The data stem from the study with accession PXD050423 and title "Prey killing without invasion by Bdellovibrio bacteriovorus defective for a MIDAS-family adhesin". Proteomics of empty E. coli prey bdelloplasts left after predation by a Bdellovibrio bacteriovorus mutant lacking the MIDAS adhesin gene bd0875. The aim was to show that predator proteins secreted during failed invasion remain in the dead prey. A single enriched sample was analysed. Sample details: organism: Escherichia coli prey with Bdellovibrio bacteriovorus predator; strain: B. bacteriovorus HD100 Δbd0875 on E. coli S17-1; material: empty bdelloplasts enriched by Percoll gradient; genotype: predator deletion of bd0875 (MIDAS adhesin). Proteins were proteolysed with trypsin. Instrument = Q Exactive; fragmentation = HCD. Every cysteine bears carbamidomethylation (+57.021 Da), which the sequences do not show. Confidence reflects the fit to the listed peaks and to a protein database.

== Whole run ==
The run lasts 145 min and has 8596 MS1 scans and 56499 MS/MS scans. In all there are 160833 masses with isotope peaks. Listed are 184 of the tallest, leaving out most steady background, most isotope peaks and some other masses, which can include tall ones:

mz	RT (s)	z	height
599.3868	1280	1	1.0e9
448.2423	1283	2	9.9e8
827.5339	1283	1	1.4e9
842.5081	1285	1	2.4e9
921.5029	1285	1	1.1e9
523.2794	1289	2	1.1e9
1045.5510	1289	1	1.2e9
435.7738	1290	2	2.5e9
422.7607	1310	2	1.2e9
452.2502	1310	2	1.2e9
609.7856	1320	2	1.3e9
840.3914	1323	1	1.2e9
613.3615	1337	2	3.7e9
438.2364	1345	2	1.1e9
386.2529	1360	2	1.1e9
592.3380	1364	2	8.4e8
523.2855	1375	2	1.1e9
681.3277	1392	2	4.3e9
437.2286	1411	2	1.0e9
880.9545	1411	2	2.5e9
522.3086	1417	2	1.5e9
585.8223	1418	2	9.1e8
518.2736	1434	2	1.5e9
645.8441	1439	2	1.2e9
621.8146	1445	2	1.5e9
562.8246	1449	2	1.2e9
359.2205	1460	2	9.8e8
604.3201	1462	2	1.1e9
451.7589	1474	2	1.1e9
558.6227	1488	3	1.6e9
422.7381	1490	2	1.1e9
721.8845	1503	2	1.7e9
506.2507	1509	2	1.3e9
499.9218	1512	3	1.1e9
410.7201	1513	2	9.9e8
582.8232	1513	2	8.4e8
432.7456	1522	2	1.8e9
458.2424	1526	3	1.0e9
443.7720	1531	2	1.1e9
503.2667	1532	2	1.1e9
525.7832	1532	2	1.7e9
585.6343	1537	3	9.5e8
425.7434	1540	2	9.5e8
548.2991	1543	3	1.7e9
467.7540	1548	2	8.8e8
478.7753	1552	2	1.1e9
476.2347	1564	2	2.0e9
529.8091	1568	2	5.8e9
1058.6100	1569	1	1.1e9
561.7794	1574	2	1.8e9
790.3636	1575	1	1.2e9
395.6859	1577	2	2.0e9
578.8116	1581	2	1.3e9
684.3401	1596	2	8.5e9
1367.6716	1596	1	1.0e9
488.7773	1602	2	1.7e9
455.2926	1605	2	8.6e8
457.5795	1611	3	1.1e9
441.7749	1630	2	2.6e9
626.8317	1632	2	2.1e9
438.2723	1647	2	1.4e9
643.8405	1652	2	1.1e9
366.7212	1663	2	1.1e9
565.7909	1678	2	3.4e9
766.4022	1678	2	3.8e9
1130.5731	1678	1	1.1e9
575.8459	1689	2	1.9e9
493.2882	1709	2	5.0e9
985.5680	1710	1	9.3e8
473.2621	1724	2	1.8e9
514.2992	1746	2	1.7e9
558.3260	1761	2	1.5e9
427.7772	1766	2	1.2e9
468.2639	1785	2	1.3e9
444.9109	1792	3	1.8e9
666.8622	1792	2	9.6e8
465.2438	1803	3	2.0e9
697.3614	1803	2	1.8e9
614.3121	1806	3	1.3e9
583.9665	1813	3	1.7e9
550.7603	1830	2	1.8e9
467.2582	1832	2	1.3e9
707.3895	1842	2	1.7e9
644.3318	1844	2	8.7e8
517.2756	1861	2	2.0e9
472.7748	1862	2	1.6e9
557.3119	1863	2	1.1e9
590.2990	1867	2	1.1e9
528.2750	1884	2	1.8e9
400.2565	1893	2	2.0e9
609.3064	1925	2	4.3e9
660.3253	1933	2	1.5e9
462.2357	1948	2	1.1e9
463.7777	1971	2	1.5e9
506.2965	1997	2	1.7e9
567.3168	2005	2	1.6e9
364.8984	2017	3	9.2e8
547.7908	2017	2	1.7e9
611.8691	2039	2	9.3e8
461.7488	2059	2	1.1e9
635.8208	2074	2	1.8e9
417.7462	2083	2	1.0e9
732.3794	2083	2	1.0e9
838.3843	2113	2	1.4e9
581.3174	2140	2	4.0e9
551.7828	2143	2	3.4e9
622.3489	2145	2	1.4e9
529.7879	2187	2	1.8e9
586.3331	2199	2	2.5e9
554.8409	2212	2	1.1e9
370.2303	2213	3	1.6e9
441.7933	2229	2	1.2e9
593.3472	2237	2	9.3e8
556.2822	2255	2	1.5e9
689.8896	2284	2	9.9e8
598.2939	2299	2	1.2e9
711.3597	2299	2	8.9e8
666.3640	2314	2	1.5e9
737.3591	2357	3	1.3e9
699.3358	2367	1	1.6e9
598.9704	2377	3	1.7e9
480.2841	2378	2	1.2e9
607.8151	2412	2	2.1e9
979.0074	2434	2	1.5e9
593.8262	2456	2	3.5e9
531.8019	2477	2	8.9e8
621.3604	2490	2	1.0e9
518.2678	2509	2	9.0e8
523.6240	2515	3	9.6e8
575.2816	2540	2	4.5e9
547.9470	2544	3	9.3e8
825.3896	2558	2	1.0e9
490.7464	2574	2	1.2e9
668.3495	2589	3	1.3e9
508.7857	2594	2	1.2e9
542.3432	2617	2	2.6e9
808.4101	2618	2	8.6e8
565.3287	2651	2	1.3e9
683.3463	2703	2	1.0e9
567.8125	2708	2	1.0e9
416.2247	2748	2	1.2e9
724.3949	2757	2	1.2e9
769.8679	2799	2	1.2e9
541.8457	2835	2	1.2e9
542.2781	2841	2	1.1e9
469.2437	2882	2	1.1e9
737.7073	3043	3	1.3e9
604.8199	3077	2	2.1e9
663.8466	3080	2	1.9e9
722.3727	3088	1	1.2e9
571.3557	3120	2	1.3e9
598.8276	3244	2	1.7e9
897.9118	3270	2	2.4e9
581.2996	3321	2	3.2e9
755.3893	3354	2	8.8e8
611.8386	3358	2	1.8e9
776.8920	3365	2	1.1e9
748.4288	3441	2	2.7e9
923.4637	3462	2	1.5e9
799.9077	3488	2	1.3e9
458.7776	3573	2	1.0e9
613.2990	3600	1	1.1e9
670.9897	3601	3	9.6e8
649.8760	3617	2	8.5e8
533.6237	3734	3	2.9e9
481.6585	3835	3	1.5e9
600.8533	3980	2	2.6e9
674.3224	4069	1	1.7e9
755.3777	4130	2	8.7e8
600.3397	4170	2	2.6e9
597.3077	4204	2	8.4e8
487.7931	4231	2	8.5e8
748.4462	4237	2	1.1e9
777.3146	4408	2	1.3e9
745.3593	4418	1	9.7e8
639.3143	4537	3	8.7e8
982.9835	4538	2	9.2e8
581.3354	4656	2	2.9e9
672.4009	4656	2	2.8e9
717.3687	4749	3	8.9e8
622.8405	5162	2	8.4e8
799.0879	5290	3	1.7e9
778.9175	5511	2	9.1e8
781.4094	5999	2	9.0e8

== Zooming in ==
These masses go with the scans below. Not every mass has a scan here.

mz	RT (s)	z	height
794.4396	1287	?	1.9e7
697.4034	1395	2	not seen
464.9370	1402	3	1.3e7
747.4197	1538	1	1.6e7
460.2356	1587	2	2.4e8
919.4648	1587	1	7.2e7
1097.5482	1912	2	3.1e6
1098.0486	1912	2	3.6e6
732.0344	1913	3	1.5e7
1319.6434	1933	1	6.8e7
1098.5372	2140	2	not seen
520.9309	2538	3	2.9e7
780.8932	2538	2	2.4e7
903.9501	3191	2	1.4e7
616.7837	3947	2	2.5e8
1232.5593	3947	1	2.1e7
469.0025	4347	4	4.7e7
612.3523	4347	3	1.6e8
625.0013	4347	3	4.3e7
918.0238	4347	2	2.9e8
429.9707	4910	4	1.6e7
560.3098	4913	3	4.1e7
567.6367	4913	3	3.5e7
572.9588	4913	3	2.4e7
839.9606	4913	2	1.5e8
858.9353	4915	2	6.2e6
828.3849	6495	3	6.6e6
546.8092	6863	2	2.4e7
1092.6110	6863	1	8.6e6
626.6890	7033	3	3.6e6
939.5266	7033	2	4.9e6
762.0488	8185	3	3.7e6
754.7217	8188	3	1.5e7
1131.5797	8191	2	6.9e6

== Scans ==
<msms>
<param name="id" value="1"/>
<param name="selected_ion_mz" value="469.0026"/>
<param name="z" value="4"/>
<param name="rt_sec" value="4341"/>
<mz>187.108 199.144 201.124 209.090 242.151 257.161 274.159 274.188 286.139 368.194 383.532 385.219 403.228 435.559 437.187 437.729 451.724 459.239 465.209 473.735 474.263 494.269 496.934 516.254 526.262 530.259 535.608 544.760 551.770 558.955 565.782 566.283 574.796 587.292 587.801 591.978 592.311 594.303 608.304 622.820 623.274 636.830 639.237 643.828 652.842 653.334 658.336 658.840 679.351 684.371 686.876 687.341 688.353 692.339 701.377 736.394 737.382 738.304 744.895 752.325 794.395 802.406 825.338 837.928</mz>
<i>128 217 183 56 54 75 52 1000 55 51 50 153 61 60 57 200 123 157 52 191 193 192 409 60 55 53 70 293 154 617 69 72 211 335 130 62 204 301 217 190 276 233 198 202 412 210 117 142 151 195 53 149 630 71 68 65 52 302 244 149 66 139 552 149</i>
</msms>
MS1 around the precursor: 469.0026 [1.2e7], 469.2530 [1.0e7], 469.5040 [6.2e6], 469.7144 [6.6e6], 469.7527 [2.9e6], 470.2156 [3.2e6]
Explained peaks: nothing assigned
Ranking: none found

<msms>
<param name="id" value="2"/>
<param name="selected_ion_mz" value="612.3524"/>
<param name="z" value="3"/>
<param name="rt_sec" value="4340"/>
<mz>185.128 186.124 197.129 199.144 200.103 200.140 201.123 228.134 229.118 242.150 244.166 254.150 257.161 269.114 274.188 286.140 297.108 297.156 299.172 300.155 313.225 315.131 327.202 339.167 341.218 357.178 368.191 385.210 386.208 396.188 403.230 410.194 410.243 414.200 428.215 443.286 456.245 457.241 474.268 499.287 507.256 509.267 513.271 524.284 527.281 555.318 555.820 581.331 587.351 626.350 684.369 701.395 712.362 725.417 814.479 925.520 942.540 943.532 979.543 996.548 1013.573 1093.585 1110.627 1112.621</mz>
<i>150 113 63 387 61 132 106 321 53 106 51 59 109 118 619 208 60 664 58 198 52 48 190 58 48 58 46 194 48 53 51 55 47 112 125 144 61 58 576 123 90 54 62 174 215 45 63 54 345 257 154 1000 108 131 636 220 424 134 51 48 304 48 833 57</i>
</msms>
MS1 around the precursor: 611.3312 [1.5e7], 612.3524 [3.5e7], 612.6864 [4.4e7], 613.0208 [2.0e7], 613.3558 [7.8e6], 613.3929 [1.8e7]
Explained peaks:
185.13	internal-IA
197.13	internal-VP
199.14	b2
200.10	internal-AQ
200.14	internal-IN-CO
201.12	internal-DI-CO
228.13	internal-IN
229.12	internal-DI
242.15	internal-QI
254.15	internal-GVP
257.16	y2-NH3
274.19	y2
286.14	internal-VAD
297.16	internal-PAQ
299.17	internal-NIA
300.16	internal-ADI
341.22	internal-INI
357.18	internal-DIAG
385.21	b4
386.21	y3-NH3
403.23	y3
410.24	internal-PAQI
428.22	internal-NIAE
457.24	y4-NH3
474.27	y4
524.28	internal-PAQIN
555.82	y10(2+)
587.35	y5
626.35	b7
684.37	y6-NH3
701.40	y6
725.42	b8
814.48	y7
925.52	y8-NH3
942.54	y8
996.55	y9-NH3
1013.57	y9
1110.63	y10
Ranking:
1) VVADIAGVPAQINIAEVR (99%)

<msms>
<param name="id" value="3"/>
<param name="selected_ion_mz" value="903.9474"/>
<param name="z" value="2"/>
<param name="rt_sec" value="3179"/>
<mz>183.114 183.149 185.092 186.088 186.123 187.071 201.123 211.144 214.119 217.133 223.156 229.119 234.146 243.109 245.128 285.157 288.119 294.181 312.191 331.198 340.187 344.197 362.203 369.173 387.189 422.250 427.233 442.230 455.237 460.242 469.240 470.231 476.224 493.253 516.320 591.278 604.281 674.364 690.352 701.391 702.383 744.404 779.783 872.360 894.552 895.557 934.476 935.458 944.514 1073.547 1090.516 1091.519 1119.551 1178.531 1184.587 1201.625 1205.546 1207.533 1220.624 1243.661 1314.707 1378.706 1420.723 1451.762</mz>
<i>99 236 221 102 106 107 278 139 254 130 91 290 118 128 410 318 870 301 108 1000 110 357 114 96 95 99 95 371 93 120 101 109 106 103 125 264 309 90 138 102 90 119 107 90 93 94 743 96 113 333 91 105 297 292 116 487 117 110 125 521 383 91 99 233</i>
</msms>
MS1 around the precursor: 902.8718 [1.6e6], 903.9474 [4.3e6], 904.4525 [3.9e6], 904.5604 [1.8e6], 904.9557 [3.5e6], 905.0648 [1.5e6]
Explained peaks:
234.15	y2
288.12	b3
331.20	y3
344.20	internal-PFV
369.17	b4-H2O
387.19	b4
442.23	y4-H2O
460.24	y4
591.28	y5
604.28	internal-PFVME
690.35	y6
934.48	y8
1119.55	y10
1420.72	y13
Ranking:
1) TGEVSLTGQPFVMEPSK (99%)

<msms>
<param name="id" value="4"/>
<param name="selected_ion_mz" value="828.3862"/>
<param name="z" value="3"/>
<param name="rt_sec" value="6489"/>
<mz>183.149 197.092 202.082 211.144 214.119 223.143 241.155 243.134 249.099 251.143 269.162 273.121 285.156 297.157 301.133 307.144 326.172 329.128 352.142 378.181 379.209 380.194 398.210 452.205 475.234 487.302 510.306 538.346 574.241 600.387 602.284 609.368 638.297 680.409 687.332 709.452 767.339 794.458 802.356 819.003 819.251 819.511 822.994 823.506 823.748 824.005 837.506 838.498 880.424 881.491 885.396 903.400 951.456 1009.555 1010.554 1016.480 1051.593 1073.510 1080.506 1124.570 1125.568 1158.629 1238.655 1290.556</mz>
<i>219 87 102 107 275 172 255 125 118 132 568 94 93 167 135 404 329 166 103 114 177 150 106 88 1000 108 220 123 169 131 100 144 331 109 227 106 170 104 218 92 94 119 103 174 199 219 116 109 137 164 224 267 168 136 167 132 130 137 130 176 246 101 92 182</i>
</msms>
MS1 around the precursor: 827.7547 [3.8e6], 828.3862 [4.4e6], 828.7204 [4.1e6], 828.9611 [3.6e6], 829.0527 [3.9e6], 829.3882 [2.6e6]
Explained peaks:
301.13	b2
307.14	y2
329.13	internal-PAC
378.18	y3
452.21	b7(2+)
475.23	y4
574.24	b4
638.30	y5
687.33	b5
767.34	y6
802.36	b6
880.42	y7
885.40	b7-H2O
903.40	b7
951.46	y8
1016.48	b8
1073.51	b9
1080.51	y9
1290.56	b11
Ranking:
1) HYCLLDTLGCGLEALEYPACK (99%)

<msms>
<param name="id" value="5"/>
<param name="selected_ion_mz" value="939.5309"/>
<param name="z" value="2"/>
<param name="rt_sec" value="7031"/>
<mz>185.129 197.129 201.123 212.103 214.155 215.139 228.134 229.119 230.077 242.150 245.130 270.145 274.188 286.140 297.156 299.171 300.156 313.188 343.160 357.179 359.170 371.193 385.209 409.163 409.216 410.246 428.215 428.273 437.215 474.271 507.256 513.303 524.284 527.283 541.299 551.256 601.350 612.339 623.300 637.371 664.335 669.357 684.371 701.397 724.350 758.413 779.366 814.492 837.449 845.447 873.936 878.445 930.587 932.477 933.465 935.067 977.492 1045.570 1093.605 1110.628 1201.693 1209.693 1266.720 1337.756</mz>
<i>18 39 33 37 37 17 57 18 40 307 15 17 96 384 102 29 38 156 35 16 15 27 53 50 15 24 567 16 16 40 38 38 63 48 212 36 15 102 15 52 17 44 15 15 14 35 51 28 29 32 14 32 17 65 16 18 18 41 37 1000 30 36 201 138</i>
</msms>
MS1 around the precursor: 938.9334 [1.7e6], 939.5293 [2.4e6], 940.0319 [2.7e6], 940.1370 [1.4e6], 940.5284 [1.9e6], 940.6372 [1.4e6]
Against scan 2, the neutral mass is about 43.01 Da heavier. Shared peaks include scan 2's y2, y4, y6 and y10. Moved by the same mass: that scan's b2 to 242.15, b4 to 428.22, b7 to 669.36.
Explained peaks:
185.13	internal-IA
197.13	internal-VP
201.12	internal-DI-CO
214.16	a2
228.13	internal-IN
229.12	internal-DI
242.15	b2
274.19	y2
286.14	internal-VAD
297.16	internal-PAQ
299.17	internal-NIA
300.16	internal-ADI
313.19	b3
357.18	internal-DIAG
371.19	internal-ADIA
428.22	b4
474.27	y4
513.30	a5
524.28	internal-PAQIN
541.30	b5
612.34	b6
637.37	internal-PAQINI
669.36	b7
684.37	y6-NH3
701.40	y6
1093.61	y10-NH3
1110.63	y10
1209.69	y11
1266.72	y12
1337.76	y13
Ranking:
1) [+43.0058]-VVADIAGVPAQINIAEVR (90%)

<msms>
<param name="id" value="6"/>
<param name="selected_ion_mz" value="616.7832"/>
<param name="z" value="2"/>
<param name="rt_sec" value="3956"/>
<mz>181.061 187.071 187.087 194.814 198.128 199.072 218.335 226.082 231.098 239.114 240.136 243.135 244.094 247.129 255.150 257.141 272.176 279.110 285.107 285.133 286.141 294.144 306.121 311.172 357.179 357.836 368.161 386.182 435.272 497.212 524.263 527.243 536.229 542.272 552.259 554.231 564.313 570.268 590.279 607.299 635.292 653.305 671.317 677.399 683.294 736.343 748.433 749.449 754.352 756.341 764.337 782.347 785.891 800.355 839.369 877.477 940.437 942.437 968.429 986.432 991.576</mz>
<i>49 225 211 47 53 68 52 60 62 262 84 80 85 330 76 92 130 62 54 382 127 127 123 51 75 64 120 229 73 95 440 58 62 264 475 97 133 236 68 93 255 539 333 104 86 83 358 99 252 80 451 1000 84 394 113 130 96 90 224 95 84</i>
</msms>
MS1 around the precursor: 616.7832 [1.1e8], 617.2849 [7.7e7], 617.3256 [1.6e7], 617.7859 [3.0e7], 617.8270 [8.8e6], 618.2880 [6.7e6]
Explained peaks:
187.07	b2
247.13	y2
286.14	b3
386.18	internal-FHT
542.27	a5
552.26	y9(2+)
570.27	b5
653.31	b6-H2O
671.32	b6
782.35	b7-H2O
800.36	b7
968.43	b8-H2O
986.43	b8
Ranking:
1) EGVFHTEWLD (99%)

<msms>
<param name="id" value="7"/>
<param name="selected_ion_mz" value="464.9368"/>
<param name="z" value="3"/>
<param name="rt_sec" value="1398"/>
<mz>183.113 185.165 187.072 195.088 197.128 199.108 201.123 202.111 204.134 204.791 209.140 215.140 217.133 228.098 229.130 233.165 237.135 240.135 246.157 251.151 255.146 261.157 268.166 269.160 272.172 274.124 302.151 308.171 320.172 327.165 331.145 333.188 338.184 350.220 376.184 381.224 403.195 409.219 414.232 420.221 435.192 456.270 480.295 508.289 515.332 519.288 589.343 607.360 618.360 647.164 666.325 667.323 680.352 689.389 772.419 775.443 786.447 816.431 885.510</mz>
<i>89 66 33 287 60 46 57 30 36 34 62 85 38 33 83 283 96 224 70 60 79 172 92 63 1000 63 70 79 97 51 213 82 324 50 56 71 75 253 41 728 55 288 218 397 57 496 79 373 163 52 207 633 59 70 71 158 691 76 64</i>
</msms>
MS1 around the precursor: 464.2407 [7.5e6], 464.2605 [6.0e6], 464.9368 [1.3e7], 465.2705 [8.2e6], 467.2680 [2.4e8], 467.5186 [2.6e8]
Explained peaks:
229.13	y2-NH3
240.14	b3-H2O
246.16	y2
268.17	internal-VPA
320.17	internal-SLH-H2O
333.19	y3
338.18	internal-SLH
350.22	internal-LHV
403.20	y4-NH3
409.22	internal-ASLH
420.22	y4
480.30	a5
508.29	b5
519.29	y5
589.34	b6-H2O
607.36	b6
618.36	y6
689.39	y7
775.44	b8
786.45	y8
885.51	y9
Ranking:
1) VASLHVPAVVSSAR (99%)

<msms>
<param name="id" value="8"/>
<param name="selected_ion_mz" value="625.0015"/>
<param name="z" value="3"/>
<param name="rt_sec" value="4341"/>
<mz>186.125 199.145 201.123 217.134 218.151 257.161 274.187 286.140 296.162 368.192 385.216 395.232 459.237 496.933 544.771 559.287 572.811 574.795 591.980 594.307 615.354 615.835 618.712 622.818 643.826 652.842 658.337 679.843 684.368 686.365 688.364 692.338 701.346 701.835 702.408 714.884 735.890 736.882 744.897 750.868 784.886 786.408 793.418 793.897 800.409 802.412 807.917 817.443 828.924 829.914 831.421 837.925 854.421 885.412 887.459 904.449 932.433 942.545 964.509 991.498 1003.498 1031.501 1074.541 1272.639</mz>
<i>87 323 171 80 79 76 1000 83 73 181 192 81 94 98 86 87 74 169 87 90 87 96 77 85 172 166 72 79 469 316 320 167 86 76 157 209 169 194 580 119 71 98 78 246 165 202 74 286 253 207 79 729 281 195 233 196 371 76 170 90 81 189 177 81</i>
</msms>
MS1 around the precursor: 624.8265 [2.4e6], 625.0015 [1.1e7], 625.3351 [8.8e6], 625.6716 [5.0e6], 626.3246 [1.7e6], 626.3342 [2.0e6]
Explained peaks: nothing assigned
Ranking: not identified

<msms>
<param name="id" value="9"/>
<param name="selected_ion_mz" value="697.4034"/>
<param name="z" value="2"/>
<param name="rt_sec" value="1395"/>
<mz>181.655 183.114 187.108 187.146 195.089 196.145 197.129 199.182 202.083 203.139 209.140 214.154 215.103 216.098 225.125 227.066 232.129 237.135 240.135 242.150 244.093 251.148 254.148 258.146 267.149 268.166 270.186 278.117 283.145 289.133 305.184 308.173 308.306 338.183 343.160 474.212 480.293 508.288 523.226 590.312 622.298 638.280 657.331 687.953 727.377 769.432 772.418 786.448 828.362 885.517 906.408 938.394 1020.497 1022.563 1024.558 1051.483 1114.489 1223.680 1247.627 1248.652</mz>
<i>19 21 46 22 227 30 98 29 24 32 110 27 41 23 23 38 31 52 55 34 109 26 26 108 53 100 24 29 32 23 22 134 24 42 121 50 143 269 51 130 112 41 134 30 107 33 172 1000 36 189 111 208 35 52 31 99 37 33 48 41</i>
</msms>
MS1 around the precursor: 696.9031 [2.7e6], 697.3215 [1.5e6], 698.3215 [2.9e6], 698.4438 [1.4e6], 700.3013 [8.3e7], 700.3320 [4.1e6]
Explained peaks:
240.14	b3-H2O
258.15	b3
268.17	internal-VPA
338.18	internal-SLH
480.29	a5
508.29	b5
786.45	y8
885.52	y9
Ranking:
1) VASLHVPAVVSSAR as its M+1 isotope (75%)

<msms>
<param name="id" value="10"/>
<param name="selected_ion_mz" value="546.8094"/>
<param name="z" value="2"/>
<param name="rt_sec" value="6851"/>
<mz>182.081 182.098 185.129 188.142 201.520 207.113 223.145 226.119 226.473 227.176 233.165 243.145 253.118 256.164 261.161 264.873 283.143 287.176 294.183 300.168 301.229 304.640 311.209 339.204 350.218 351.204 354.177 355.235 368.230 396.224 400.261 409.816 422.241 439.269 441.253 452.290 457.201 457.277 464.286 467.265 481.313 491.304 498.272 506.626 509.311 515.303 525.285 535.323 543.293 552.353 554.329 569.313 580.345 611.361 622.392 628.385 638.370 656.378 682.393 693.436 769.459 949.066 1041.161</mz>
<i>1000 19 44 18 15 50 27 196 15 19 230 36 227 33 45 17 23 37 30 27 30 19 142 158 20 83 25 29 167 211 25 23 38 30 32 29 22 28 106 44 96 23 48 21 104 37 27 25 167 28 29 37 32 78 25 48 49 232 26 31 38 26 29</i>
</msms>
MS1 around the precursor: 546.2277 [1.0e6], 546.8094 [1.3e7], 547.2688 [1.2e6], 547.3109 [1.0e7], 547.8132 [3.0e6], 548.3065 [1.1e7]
Explained peaks:
182.08	y1
185.13	internal-LA
226.12	internal-GPA
227.18	internal-LL
233.17	a2
253.12	y2
256.16	internal-LAA
261.16	b2
283.14	internal-GPAG
300.17	b3-H2O
339.20	internal-IGPA
355.24	internal-AGLL
452.29	internal-PAGLL
525.29	b6-H2O
543.29	b6
628.39	a7
638.37	b7-H2O
656.38	b7
769.46	b8
Ranking:
1) FIGPAGLLAAY (99%)

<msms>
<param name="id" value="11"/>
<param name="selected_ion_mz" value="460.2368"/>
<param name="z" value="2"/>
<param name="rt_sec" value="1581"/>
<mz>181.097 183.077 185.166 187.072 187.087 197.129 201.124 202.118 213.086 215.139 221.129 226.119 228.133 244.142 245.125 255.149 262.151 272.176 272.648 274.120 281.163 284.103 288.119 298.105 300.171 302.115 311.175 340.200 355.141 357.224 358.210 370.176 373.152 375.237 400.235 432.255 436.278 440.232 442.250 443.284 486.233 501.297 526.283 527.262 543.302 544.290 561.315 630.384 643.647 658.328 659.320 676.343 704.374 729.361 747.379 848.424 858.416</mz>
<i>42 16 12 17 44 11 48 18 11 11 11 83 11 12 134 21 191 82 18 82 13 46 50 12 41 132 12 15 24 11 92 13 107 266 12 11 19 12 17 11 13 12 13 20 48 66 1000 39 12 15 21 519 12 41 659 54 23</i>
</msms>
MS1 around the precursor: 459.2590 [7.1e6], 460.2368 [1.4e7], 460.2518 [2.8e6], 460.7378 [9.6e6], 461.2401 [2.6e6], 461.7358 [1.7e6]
Explained peaks:
187.07	internal-AD
201.12	internal-LS
226.12	b3-H2O
244.14	y2-H2O
245.13	y2-NH3
262.15	y2
272.18	internal-WL-CO
272.65	y4-NH3(2+)
274.12	internal-DW-CO
281.16	y4(2+)
288.12	internal-TAD
300.17	internal-WL
302.12	internal-DW
357.22	y3-H2O
358.21	y3-NH3
373.15	internal-ADW
375.24	y3
486.23	internal-ADWL
543.30	y4-H2O
544.29	y4-NH3
561.32	y4
658.33	b6
659.32	y5-NH3
676.34	y5
747.38	y6
848.42	y7
Ranking:
1) ATADWLSR (99%)

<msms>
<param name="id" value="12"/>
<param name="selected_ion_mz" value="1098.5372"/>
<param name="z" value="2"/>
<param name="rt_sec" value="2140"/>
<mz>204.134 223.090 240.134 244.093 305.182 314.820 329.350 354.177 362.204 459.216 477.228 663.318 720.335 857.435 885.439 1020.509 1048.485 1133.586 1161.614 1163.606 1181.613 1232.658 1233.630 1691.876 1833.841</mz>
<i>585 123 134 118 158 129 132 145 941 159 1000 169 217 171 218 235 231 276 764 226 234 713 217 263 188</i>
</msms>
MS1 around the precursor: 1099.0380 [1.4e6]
Explained peaks:
204.13	y2
305.18	y3
362.20	y4
459.22	y5-H2O
477.23	y5
663.32	y6
720.34	y7
885.44	b9
1020.51	a10
1048.49	b10
1833.84	b17
Ranking:
1) RMQAAGAQAYLVNTGWN[+0.9840]GTGK as its M+1 isotope (85%)

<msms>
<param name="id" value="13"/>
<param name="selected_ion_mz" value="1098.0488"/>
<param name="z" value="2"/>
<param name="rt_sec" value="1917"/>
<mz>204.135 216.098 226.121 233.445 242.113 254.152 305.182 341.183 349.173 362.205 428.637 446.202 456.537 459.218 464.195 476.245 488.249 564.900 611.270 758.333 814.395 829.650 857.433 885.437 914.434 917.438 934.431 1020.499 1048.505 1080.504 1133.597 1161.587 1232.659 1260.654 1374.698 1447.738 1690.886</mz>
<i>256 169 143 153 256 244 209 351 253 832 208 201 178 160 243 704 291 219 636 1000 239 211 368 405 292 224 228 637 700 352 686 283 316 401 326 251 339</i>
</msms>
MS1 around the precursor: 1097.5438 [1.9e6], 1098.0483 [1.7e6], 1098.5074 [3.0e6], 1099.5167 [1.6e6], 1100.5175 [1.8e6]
Explained peaks:
204.14	y2
216.10	internal-GTG
305.18	y3
362.21	y4
459.22	y5-NH3
476.25	y5
814.40	b8
885.44	b9
934.43	y9
1048.51	b10
1133.60	a11
1161.59	b11
1232.66	a12
1260.65	b12
1374.70	b13
Ranking:
1) RMQAAGAQAYLVNTGWNGTGK as its M+1 isotope (99%)

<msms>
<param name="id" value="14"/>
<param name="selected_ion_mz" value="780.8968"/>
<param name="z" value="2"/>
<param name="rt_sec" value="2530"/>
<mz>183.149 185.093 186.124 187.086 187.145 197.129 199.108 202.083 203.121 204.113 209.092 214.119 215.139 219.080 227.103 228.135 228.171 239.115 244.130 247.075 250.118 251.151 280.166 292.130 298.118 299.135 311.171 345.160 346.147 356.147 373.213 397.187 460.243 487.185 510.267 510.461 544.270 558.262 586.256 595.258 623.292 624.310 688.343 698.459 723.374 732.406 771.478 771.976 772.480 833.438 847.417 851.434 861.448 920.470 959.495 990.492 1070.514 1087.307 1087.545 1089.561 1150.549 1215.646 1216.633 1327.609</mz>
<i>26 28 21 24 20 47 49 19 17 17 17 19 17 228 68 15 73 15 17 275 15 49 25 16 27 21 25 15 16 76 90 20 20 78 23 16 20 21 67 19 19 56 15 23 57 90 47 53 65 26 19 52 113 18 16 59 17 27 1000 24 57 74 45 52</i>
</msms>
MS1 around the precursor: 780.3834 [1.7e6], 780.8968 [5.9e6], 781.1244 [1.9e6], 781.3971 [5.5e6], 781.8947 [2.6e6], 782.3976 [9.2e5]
Explained peaks:
199.11	internal-PE-CO
209.09	internal-PE-H2O
219.08	a2
227.10	internal-PE
228.17	internal-VK
247.08	b2
346.15	b3
356.15	internal-PEE
487.19	internal-PEEM
544.27	y9(2+)
586.26	internal-PEEMV
723.37	y12(2+)
732.41	y6
861.45	y7
990.49	y8
1070.51	y9-NH3
1087.55	y9
1215.65	y10
Ranking:
1) DMVKPEEMVVLDR (99%)

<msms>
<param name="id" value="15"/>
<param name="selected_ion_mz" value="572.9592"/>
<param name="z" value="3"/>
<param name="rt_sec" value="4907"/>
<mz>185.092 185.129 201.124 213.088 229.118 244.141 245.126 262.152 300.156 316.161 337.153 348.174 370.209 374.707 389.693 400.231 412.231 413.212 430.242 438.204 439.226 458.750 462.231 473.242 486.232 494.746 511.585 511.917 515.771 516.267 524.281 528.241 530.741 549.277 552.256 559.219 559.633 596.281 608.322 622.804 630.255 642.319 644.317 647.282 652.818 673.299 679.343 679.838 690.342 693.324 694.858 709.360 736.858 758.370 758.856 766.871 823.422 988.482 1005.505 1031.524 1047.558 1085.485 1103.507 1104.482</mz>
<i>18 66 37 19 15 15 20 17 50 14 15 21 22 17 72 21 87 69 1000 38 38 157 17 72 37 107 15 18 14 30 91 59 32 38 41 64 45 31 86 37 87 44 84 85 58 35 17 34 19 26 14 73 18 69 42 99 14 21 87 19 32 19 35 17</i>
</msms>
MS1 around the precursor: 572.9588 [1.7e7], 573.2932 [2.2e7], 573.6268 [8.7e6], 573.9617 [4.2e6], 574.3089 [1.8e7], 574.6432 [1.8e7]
Explained peaks:
185.13	b2
201.12	internal-ID-CO
229.12	internal-ID
244.14	y2-H2O
245.13	y2-NH3
262.15	y2
300.16	b3
316.16	y3-NH3
412.23	y4-H2O
413.21	y4-NH3
430.24	y4
473.24	y13(3+)
511.59	y14(3+)
511.92	y14(3+) 13C
530.74	y10-NH3(2+)
549.28	y15(3+)
596.28	y11(2+)
652.82	y12(2+)
709.36	y13(2+)
766.87	y14(2+)
823.42	y15(2+)
Ranking:
1) AIDLLNQVGIPDPASR + a calcium ion in place of two protons (+37.947 Da) (site open) (40%)

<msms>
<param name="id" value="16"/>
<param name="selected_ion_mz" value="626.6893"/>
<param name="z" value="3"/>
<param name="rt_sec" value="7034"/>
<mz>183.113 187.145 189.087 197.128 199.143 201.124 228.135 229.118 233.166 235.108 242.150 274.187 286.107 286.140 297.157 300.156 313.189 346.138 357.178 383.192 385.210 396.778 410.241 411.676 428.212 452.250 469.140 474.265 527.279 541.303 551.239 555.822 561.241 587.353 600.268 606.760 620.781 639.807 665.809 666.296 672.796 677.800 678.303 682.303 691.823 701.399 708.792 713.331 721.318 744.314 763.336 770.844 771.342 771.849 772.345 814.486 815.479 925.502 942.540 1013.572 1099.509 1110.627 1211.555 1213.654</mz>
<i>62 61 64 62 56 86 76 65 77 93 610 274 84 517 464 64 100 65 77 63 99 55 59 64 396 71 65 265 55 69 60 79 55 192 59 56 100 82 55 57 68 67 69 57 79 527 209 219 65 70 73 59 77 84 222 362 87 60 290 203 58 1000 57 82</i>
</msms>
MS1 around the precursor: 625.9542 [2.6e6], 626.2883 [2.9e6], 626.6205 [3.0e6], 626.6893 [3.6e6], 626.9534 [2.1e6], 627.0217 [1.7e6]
The same neutral mass as scan 5, at another charge and at about the same time. Recurring here: scan 5's b2, b3, b4, b5, y2, y4, y6 and y10.
Explained peaks:
197.13	internal-VP
201.12	internal-DI-CO
228.14	internal-IN
229.12	internal-DI
242.15	b2
274.19	y2
286.14	internal-VAD
297.16	internal-PAQ
300.16	internal-ADI
313.19	b3
357.18	internal-DIAG
410.24	internal-PAQI
428.21	b4
474.27	y4
541.30	b5
555.82	y10(2+)
587.35	y5
701.40	y6
814.49	y7
925.50	y8-NH3
942.54	y8
1013.57	y9
1110.63	y10
Ranking:
1) [+43.0058]-VVADIAGVPAQINIAEVR (85%)

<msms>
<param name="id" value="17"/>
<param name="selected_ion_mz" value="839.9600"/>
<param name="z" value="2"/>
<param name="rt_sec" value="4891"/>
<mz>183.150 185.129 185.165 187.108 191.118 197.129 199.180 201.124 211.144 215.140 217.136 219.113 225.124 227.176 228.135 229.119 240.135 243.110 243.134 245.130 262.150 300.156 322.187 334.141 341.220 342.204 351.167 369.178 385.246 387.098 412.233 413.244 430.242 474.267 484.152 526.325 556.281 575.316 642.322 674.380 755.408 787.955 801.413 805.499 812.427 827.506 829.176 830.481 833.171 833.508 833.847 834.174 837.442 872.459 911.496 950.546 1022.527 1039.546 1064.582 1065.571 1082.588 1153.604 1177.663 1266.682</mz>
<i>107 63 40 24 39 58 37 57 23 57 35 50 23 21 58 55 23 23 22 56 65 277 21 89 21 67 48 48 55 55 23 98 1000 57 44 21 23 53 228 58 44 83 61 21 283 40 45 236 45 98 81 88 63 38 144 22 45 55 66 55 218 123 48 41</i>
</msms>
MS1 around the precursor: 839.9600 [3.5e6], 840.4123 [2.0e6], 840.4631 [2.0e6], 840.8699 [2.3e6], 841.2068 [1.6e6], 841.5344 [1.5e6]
Explained peaks:
183.15	internal-IP-CO
185.13	b2
199.18	internal-LL-CO
201.12	internal-ID-CO
211.14	internal-IP
227.18	internal-LL
228.14	internal-LN
229.12	internal-ID
243.11	internal-NQ
262.15	y2
300.16	b3
341.22	internal-LLN
342.20	internal-IDL
385.25	a4
412.23	y4-H2O
413.24	b4
430.24	y4
526.33	b5
642.32	y6
755.41	y7
812.43	y8
911.50	y9
1022.53	y10-NH3
1039.55	y10
1153.60	y11
1266.68	y12
Ranking:
1) AIDLLNQVGIPDPASR (99%)

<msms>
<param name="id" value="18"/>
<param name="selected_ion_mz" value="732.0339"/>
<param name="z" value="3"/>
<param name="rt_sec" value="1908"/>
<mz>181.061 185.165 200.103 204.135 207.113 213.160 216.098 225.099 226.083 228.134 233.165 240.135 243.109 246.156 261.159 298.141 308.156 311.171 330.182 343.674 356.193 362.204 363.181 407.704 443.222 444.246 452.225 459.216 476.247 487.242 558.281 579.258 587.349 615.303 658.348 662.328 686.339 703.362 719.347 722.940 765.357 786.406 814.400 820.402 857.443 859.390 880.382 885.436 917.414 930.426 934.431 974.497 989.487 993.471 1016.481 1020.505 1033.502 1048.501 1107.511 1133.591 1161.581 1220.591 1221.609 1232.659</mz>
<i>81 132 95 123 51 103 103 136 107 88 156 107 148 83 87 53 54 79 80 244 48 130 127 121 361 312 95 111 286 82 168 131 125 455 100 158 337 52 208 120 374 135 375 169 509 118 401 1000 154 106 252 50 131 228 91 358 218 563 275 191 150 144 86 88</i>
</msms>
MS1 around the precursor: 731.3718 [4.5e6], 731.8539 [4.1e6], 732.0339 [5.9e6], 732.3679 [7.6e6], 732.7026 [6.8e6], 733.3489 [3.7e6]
Explained peaks:
185.17	internal-LV-CO
200.10	internal-QA
204.14	y2
213.16	internal-LV
216.10	internal-NT
308.16	b6(2+)
343.67	b7(2+)
362.20	y4
407.70	b8(2+)
443.22	b9(2+)
459.22	y5-NH3
476.25	y5
487.24	b4
558.28	b5
615.30	b6
658.35	a7
662.33	y6
686.34	b7
719.35	y7
786.41	a8
814.40	b8
820.40	y8
857.44	a9
885.44	b9
917.41	y9-NH3
934.43	y9
1016.48	y10-NH3
1020.51	a10
1033.50	y10
1048.50	b10
1133.59	a11
1161.58	b11
Ranking:
1) RMQAAGAQAYLVNTGWNGTGK (99%)
Apparently also in the isolation window: QNLNIDSVSEMRG, charge 2, m/z 731.85; its peaks: b2 243.11, b3 356.19, y3 363.18, y5 579.26, y7 765.36, y8 880.38, y9 993.47, y10 1107.51, y11 1220.59

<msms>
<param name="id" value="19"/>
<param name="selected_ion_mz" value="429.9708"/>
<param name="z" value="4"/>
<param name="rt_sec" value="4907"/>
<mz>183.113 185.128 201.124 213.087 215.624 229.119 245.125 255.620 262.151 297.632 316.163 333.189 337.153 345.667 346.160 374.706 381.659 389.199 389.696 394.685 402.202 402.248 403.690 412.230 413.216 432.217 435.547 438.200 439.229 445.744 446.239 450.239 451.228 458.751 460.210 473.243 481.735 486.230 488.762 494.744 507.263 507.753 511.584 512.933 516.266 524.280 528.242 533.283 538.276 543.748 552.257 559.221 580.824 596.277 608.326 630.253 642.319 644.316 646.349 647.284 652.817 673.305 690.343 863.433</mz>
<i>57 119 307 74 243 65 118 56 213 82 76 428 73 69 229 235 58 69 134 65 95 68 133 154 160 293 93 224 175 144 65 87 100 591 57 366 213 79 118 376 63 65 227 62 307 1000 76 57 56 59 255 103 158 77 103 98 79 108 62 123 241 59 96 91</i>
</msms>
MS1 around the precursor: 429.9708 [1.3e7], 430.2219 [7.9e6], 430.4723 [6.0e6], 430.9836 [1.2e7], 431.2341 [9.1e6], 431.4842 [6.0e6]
Explained peaks:
185.13	b2
215.62	y4(2+)
245.13	y2-NH3
262.15	y2
316.16	y3-NH3
333.19	y3
412.23	y4-H2O
413.22	y4-NH3
596.28	y11(2+)
652.82	y12(2+)
Ranking:
1) AIDLLNQVGIPDPASR with a calcium ion in place of two protons (+37.947 Da); the site is not settled (40%)

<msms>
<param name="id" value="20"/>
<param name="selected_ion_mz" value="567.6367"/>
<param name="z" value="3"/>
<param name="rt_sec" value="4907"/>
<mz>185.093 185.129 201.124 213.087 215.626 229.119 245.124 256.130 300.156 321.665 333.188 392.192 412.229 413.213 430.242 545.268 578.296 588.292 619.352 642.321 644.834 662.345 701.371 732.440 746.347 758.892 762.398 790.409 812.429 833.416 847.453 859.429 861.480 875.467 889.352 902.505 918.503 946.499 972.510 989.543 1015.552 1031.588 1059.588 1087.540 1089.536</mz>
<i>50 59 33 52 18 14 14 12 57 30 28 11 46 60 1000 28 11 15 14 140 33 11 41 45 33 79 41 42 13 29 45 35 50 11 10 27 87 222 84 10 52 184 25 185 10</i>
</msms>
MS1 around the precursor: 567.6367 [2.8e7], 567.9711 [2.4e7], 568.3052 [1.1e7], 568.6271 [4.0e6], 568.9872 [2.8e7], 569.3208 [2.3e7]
Explained peaks: nothing assigned
Ranking: none found

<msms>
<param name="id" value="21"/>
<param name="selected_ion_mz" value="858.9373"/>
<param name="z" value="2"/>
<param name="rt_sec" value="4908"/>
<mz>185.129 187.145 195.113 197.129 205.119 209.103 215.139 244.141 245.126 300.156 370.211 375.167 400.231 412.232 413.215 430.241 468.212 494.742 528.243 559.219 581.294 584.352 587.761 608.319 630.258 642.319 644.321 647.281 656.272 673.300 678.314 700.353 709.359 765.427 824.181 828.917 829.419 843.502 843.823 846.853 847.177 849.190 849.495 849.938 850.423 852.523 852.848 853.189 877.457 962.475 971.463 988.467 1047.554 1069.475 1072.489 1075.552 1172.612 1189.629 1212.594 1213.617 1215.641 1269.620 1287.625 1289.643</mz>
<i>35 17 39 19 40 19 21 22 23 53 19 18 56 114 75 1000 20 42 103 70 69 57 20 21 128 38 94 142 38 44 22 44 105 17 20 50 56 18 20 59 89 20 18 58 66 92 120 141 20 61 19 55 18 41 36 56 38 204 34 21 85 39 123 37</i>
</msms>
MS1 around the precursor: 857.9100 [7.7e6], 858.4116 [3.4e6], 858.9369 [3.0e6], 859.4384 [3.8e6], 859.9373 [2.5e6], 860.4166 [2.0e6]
Explained peaks: nothing assigned
Ranking: no peptide assigned

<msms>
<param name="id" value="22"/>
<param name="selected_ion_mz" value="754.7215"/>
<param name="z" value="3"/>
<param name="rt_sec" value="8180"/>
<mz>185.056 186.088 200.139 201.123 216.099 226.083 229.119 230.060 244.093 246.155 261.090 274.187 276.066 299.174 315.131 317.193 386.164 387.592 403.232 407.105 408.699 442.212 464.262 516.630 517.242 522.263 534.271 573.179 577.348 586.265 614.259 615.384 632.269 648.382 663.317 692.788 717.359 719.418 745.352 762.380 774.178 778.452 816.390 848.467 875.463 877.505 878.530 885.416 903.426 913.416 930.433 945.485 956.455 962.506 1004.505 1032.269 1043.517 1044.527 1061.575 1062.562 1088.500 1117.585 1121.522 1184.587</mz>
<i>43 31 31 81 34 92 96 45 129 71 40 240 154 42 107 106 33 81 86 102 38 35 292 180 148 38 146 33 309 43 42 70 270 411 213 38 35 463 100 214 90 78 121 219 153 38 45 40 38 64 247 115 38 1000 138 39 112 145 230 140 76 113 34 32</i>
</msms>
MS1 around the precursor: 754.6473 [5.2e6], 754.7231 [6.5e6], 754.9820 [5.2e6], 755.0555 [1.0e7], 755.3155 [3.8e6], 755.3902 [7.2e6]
Explained peaks:
186.09	internal-AN
201.12	internal-DL-CO
216.10	internal-SGA
226.08	internal-NE-H2O
229.12	internal-DL
244.09	internal-NE
246.16	y2
299.17	internal-LAN
315.13	internal-NEA
317.19	y3
386.16	internal-NEAA
403.23	internal-AALF
442.21	b5-H2O
464.26	y4
517.24	internal-PGFSGA
577.35	y5
586.27	b7-H2O
648.38	y6
719.42	y7
848.47	y8
885.42	b10-H2O
903.43	b10
945.49	y9-NH3
956.46	b11-H2O
962.51	y9
1061.58	y10
1088.50	b12
Ranking:
1) GTPGFSGADLANLVNEAALFAAR (99%)

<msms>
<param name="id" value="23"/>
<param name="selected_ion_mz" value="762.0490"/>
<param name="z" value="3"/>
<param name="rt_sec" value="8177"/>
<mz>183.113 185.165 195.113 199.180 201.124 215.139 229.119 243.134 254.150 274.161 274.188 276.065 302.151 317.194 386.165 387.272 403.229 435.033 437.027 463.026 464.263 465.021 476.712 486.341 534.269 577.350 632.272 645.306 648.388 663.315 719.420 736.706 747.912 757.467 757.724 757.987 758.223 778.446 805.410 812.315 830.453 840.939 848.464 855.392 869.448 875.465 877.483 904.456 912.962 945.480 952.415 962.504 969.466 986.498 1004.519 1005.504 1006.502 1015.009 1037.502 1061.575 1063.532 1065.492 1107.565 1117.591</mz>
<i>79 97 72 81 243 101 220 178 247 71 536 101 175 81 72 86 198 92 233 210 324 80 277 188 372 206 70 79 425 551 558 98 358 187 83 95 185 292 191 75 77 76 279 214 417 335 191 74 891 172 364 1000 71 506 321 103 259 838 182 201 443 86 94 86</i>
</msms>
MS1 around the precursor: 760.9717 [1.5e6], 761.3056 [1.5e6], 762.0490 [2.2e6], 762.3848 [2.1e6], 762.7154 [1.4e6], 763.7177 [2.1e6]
Against scan 22, the neutral mass is about 21.98 Da heavier. Shared peaks include scan 22's y3, y4, y5, y6, y7, y8, y9 and y10.
Explained peaks:
302.15	internal-PGF
317.19	y3
386.17	internal-NEAA
464.26	y4
577.35	y5
648.39	y6
719.42	y7
805.41	y15(2+)
812.32	b9
830.45	y8-H2O
840.94	y16(2+)
848.46	y8
869.45	y17(2+)
904.46	y18-NH3(2+)
912.96	y18(2+)
945.48	y9-NH3
962.50	y9
986.50	y19(2+)
1006.50	y20-NH3(2+)
1015.01	y20(2+)
1061.58	y10
1063.53	y21(2+)
Ranking:
1) GTPGFSGADLANLVNEAALFAAR with a sodium ion in place of a proton (+21.982 Da); the site is not settled (90%)

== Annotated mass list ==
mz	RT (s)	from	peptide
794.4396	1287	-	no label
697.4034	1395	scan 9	VASLHVPAVVSSAR as its M+1 isotope (uncertain)
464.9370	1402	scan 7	VASLHVPAVVSSAR
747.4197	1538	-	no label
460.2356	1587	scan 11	ATADWLSR
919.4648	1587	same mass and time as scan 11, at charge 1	ATADWLSR
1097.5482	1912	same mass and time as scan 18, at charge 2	RMQAAGAQAYLVNTGWNGTGK
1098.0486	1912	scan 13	RMQAAGAQAYLVNTGWNGTGK as its M+1 isotope
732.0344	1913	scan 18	RMQAAGAQAYLVNTGWNGTGK
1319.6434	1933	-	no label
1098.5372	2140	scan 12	RMQAAGAQAYLVNTGWN[+0.9840]GTGK as its M+1 isotope
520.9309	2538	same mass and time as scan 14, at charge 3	DMVKPEEMVVLDR
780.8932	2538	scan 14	DMVKPEEMVVLDR
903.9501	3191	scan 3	TGEVSLTGQPFVMEPSK
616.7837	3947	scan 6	EGVFHTEWLD
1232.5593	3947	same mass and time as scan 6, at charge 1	EGVFHTEWLD
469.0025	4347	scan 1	no label
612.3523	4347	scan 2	VVADIAGVPAQINIAEVR
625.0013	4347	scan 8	no label
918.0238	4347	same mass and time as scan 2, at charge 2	VVADIAGVPAQINIAEVR
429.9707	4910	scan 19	AIDLLNQVGIPDPASR with a calcium ion in place of two protons (+37.947 Da); the site is not settled (only a guess)
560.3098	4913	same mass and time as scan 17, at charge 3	AIDLLNQVGIPDPASR
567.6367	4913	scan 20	no label
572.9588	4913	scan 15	AIDLLNQVGIPDPASR with a calcium ion in place of two protons (+37.947 Da) (unlocalised) (only a guess)
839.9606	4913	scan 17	AIDLLNQVGIPDPASR
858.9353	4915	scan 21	no label
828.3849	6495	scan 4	HYCLLDTLGCGLEALEYPACK
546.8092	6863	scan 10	FIGPAGLLAAY
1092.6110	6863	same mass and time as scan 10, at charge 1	FIGPAGLLAAY
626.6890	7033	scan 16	[+43.0058]-VVADIAGVPAQINIAEVR
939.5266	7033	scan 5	[+43.0058]-VVADIAGVPAQINIAEVR
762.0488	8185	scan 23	GTPGFSGADLANLVNEAALFAAR, carrying a sodium ion in place of a proton (+21.982 Da) at an undetermined site
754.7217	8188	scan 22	GTPGFSGADLANLVNEAALFAAR
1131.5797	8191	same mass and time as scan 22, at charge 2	GTPGFSGADLANLVNEAALFAAR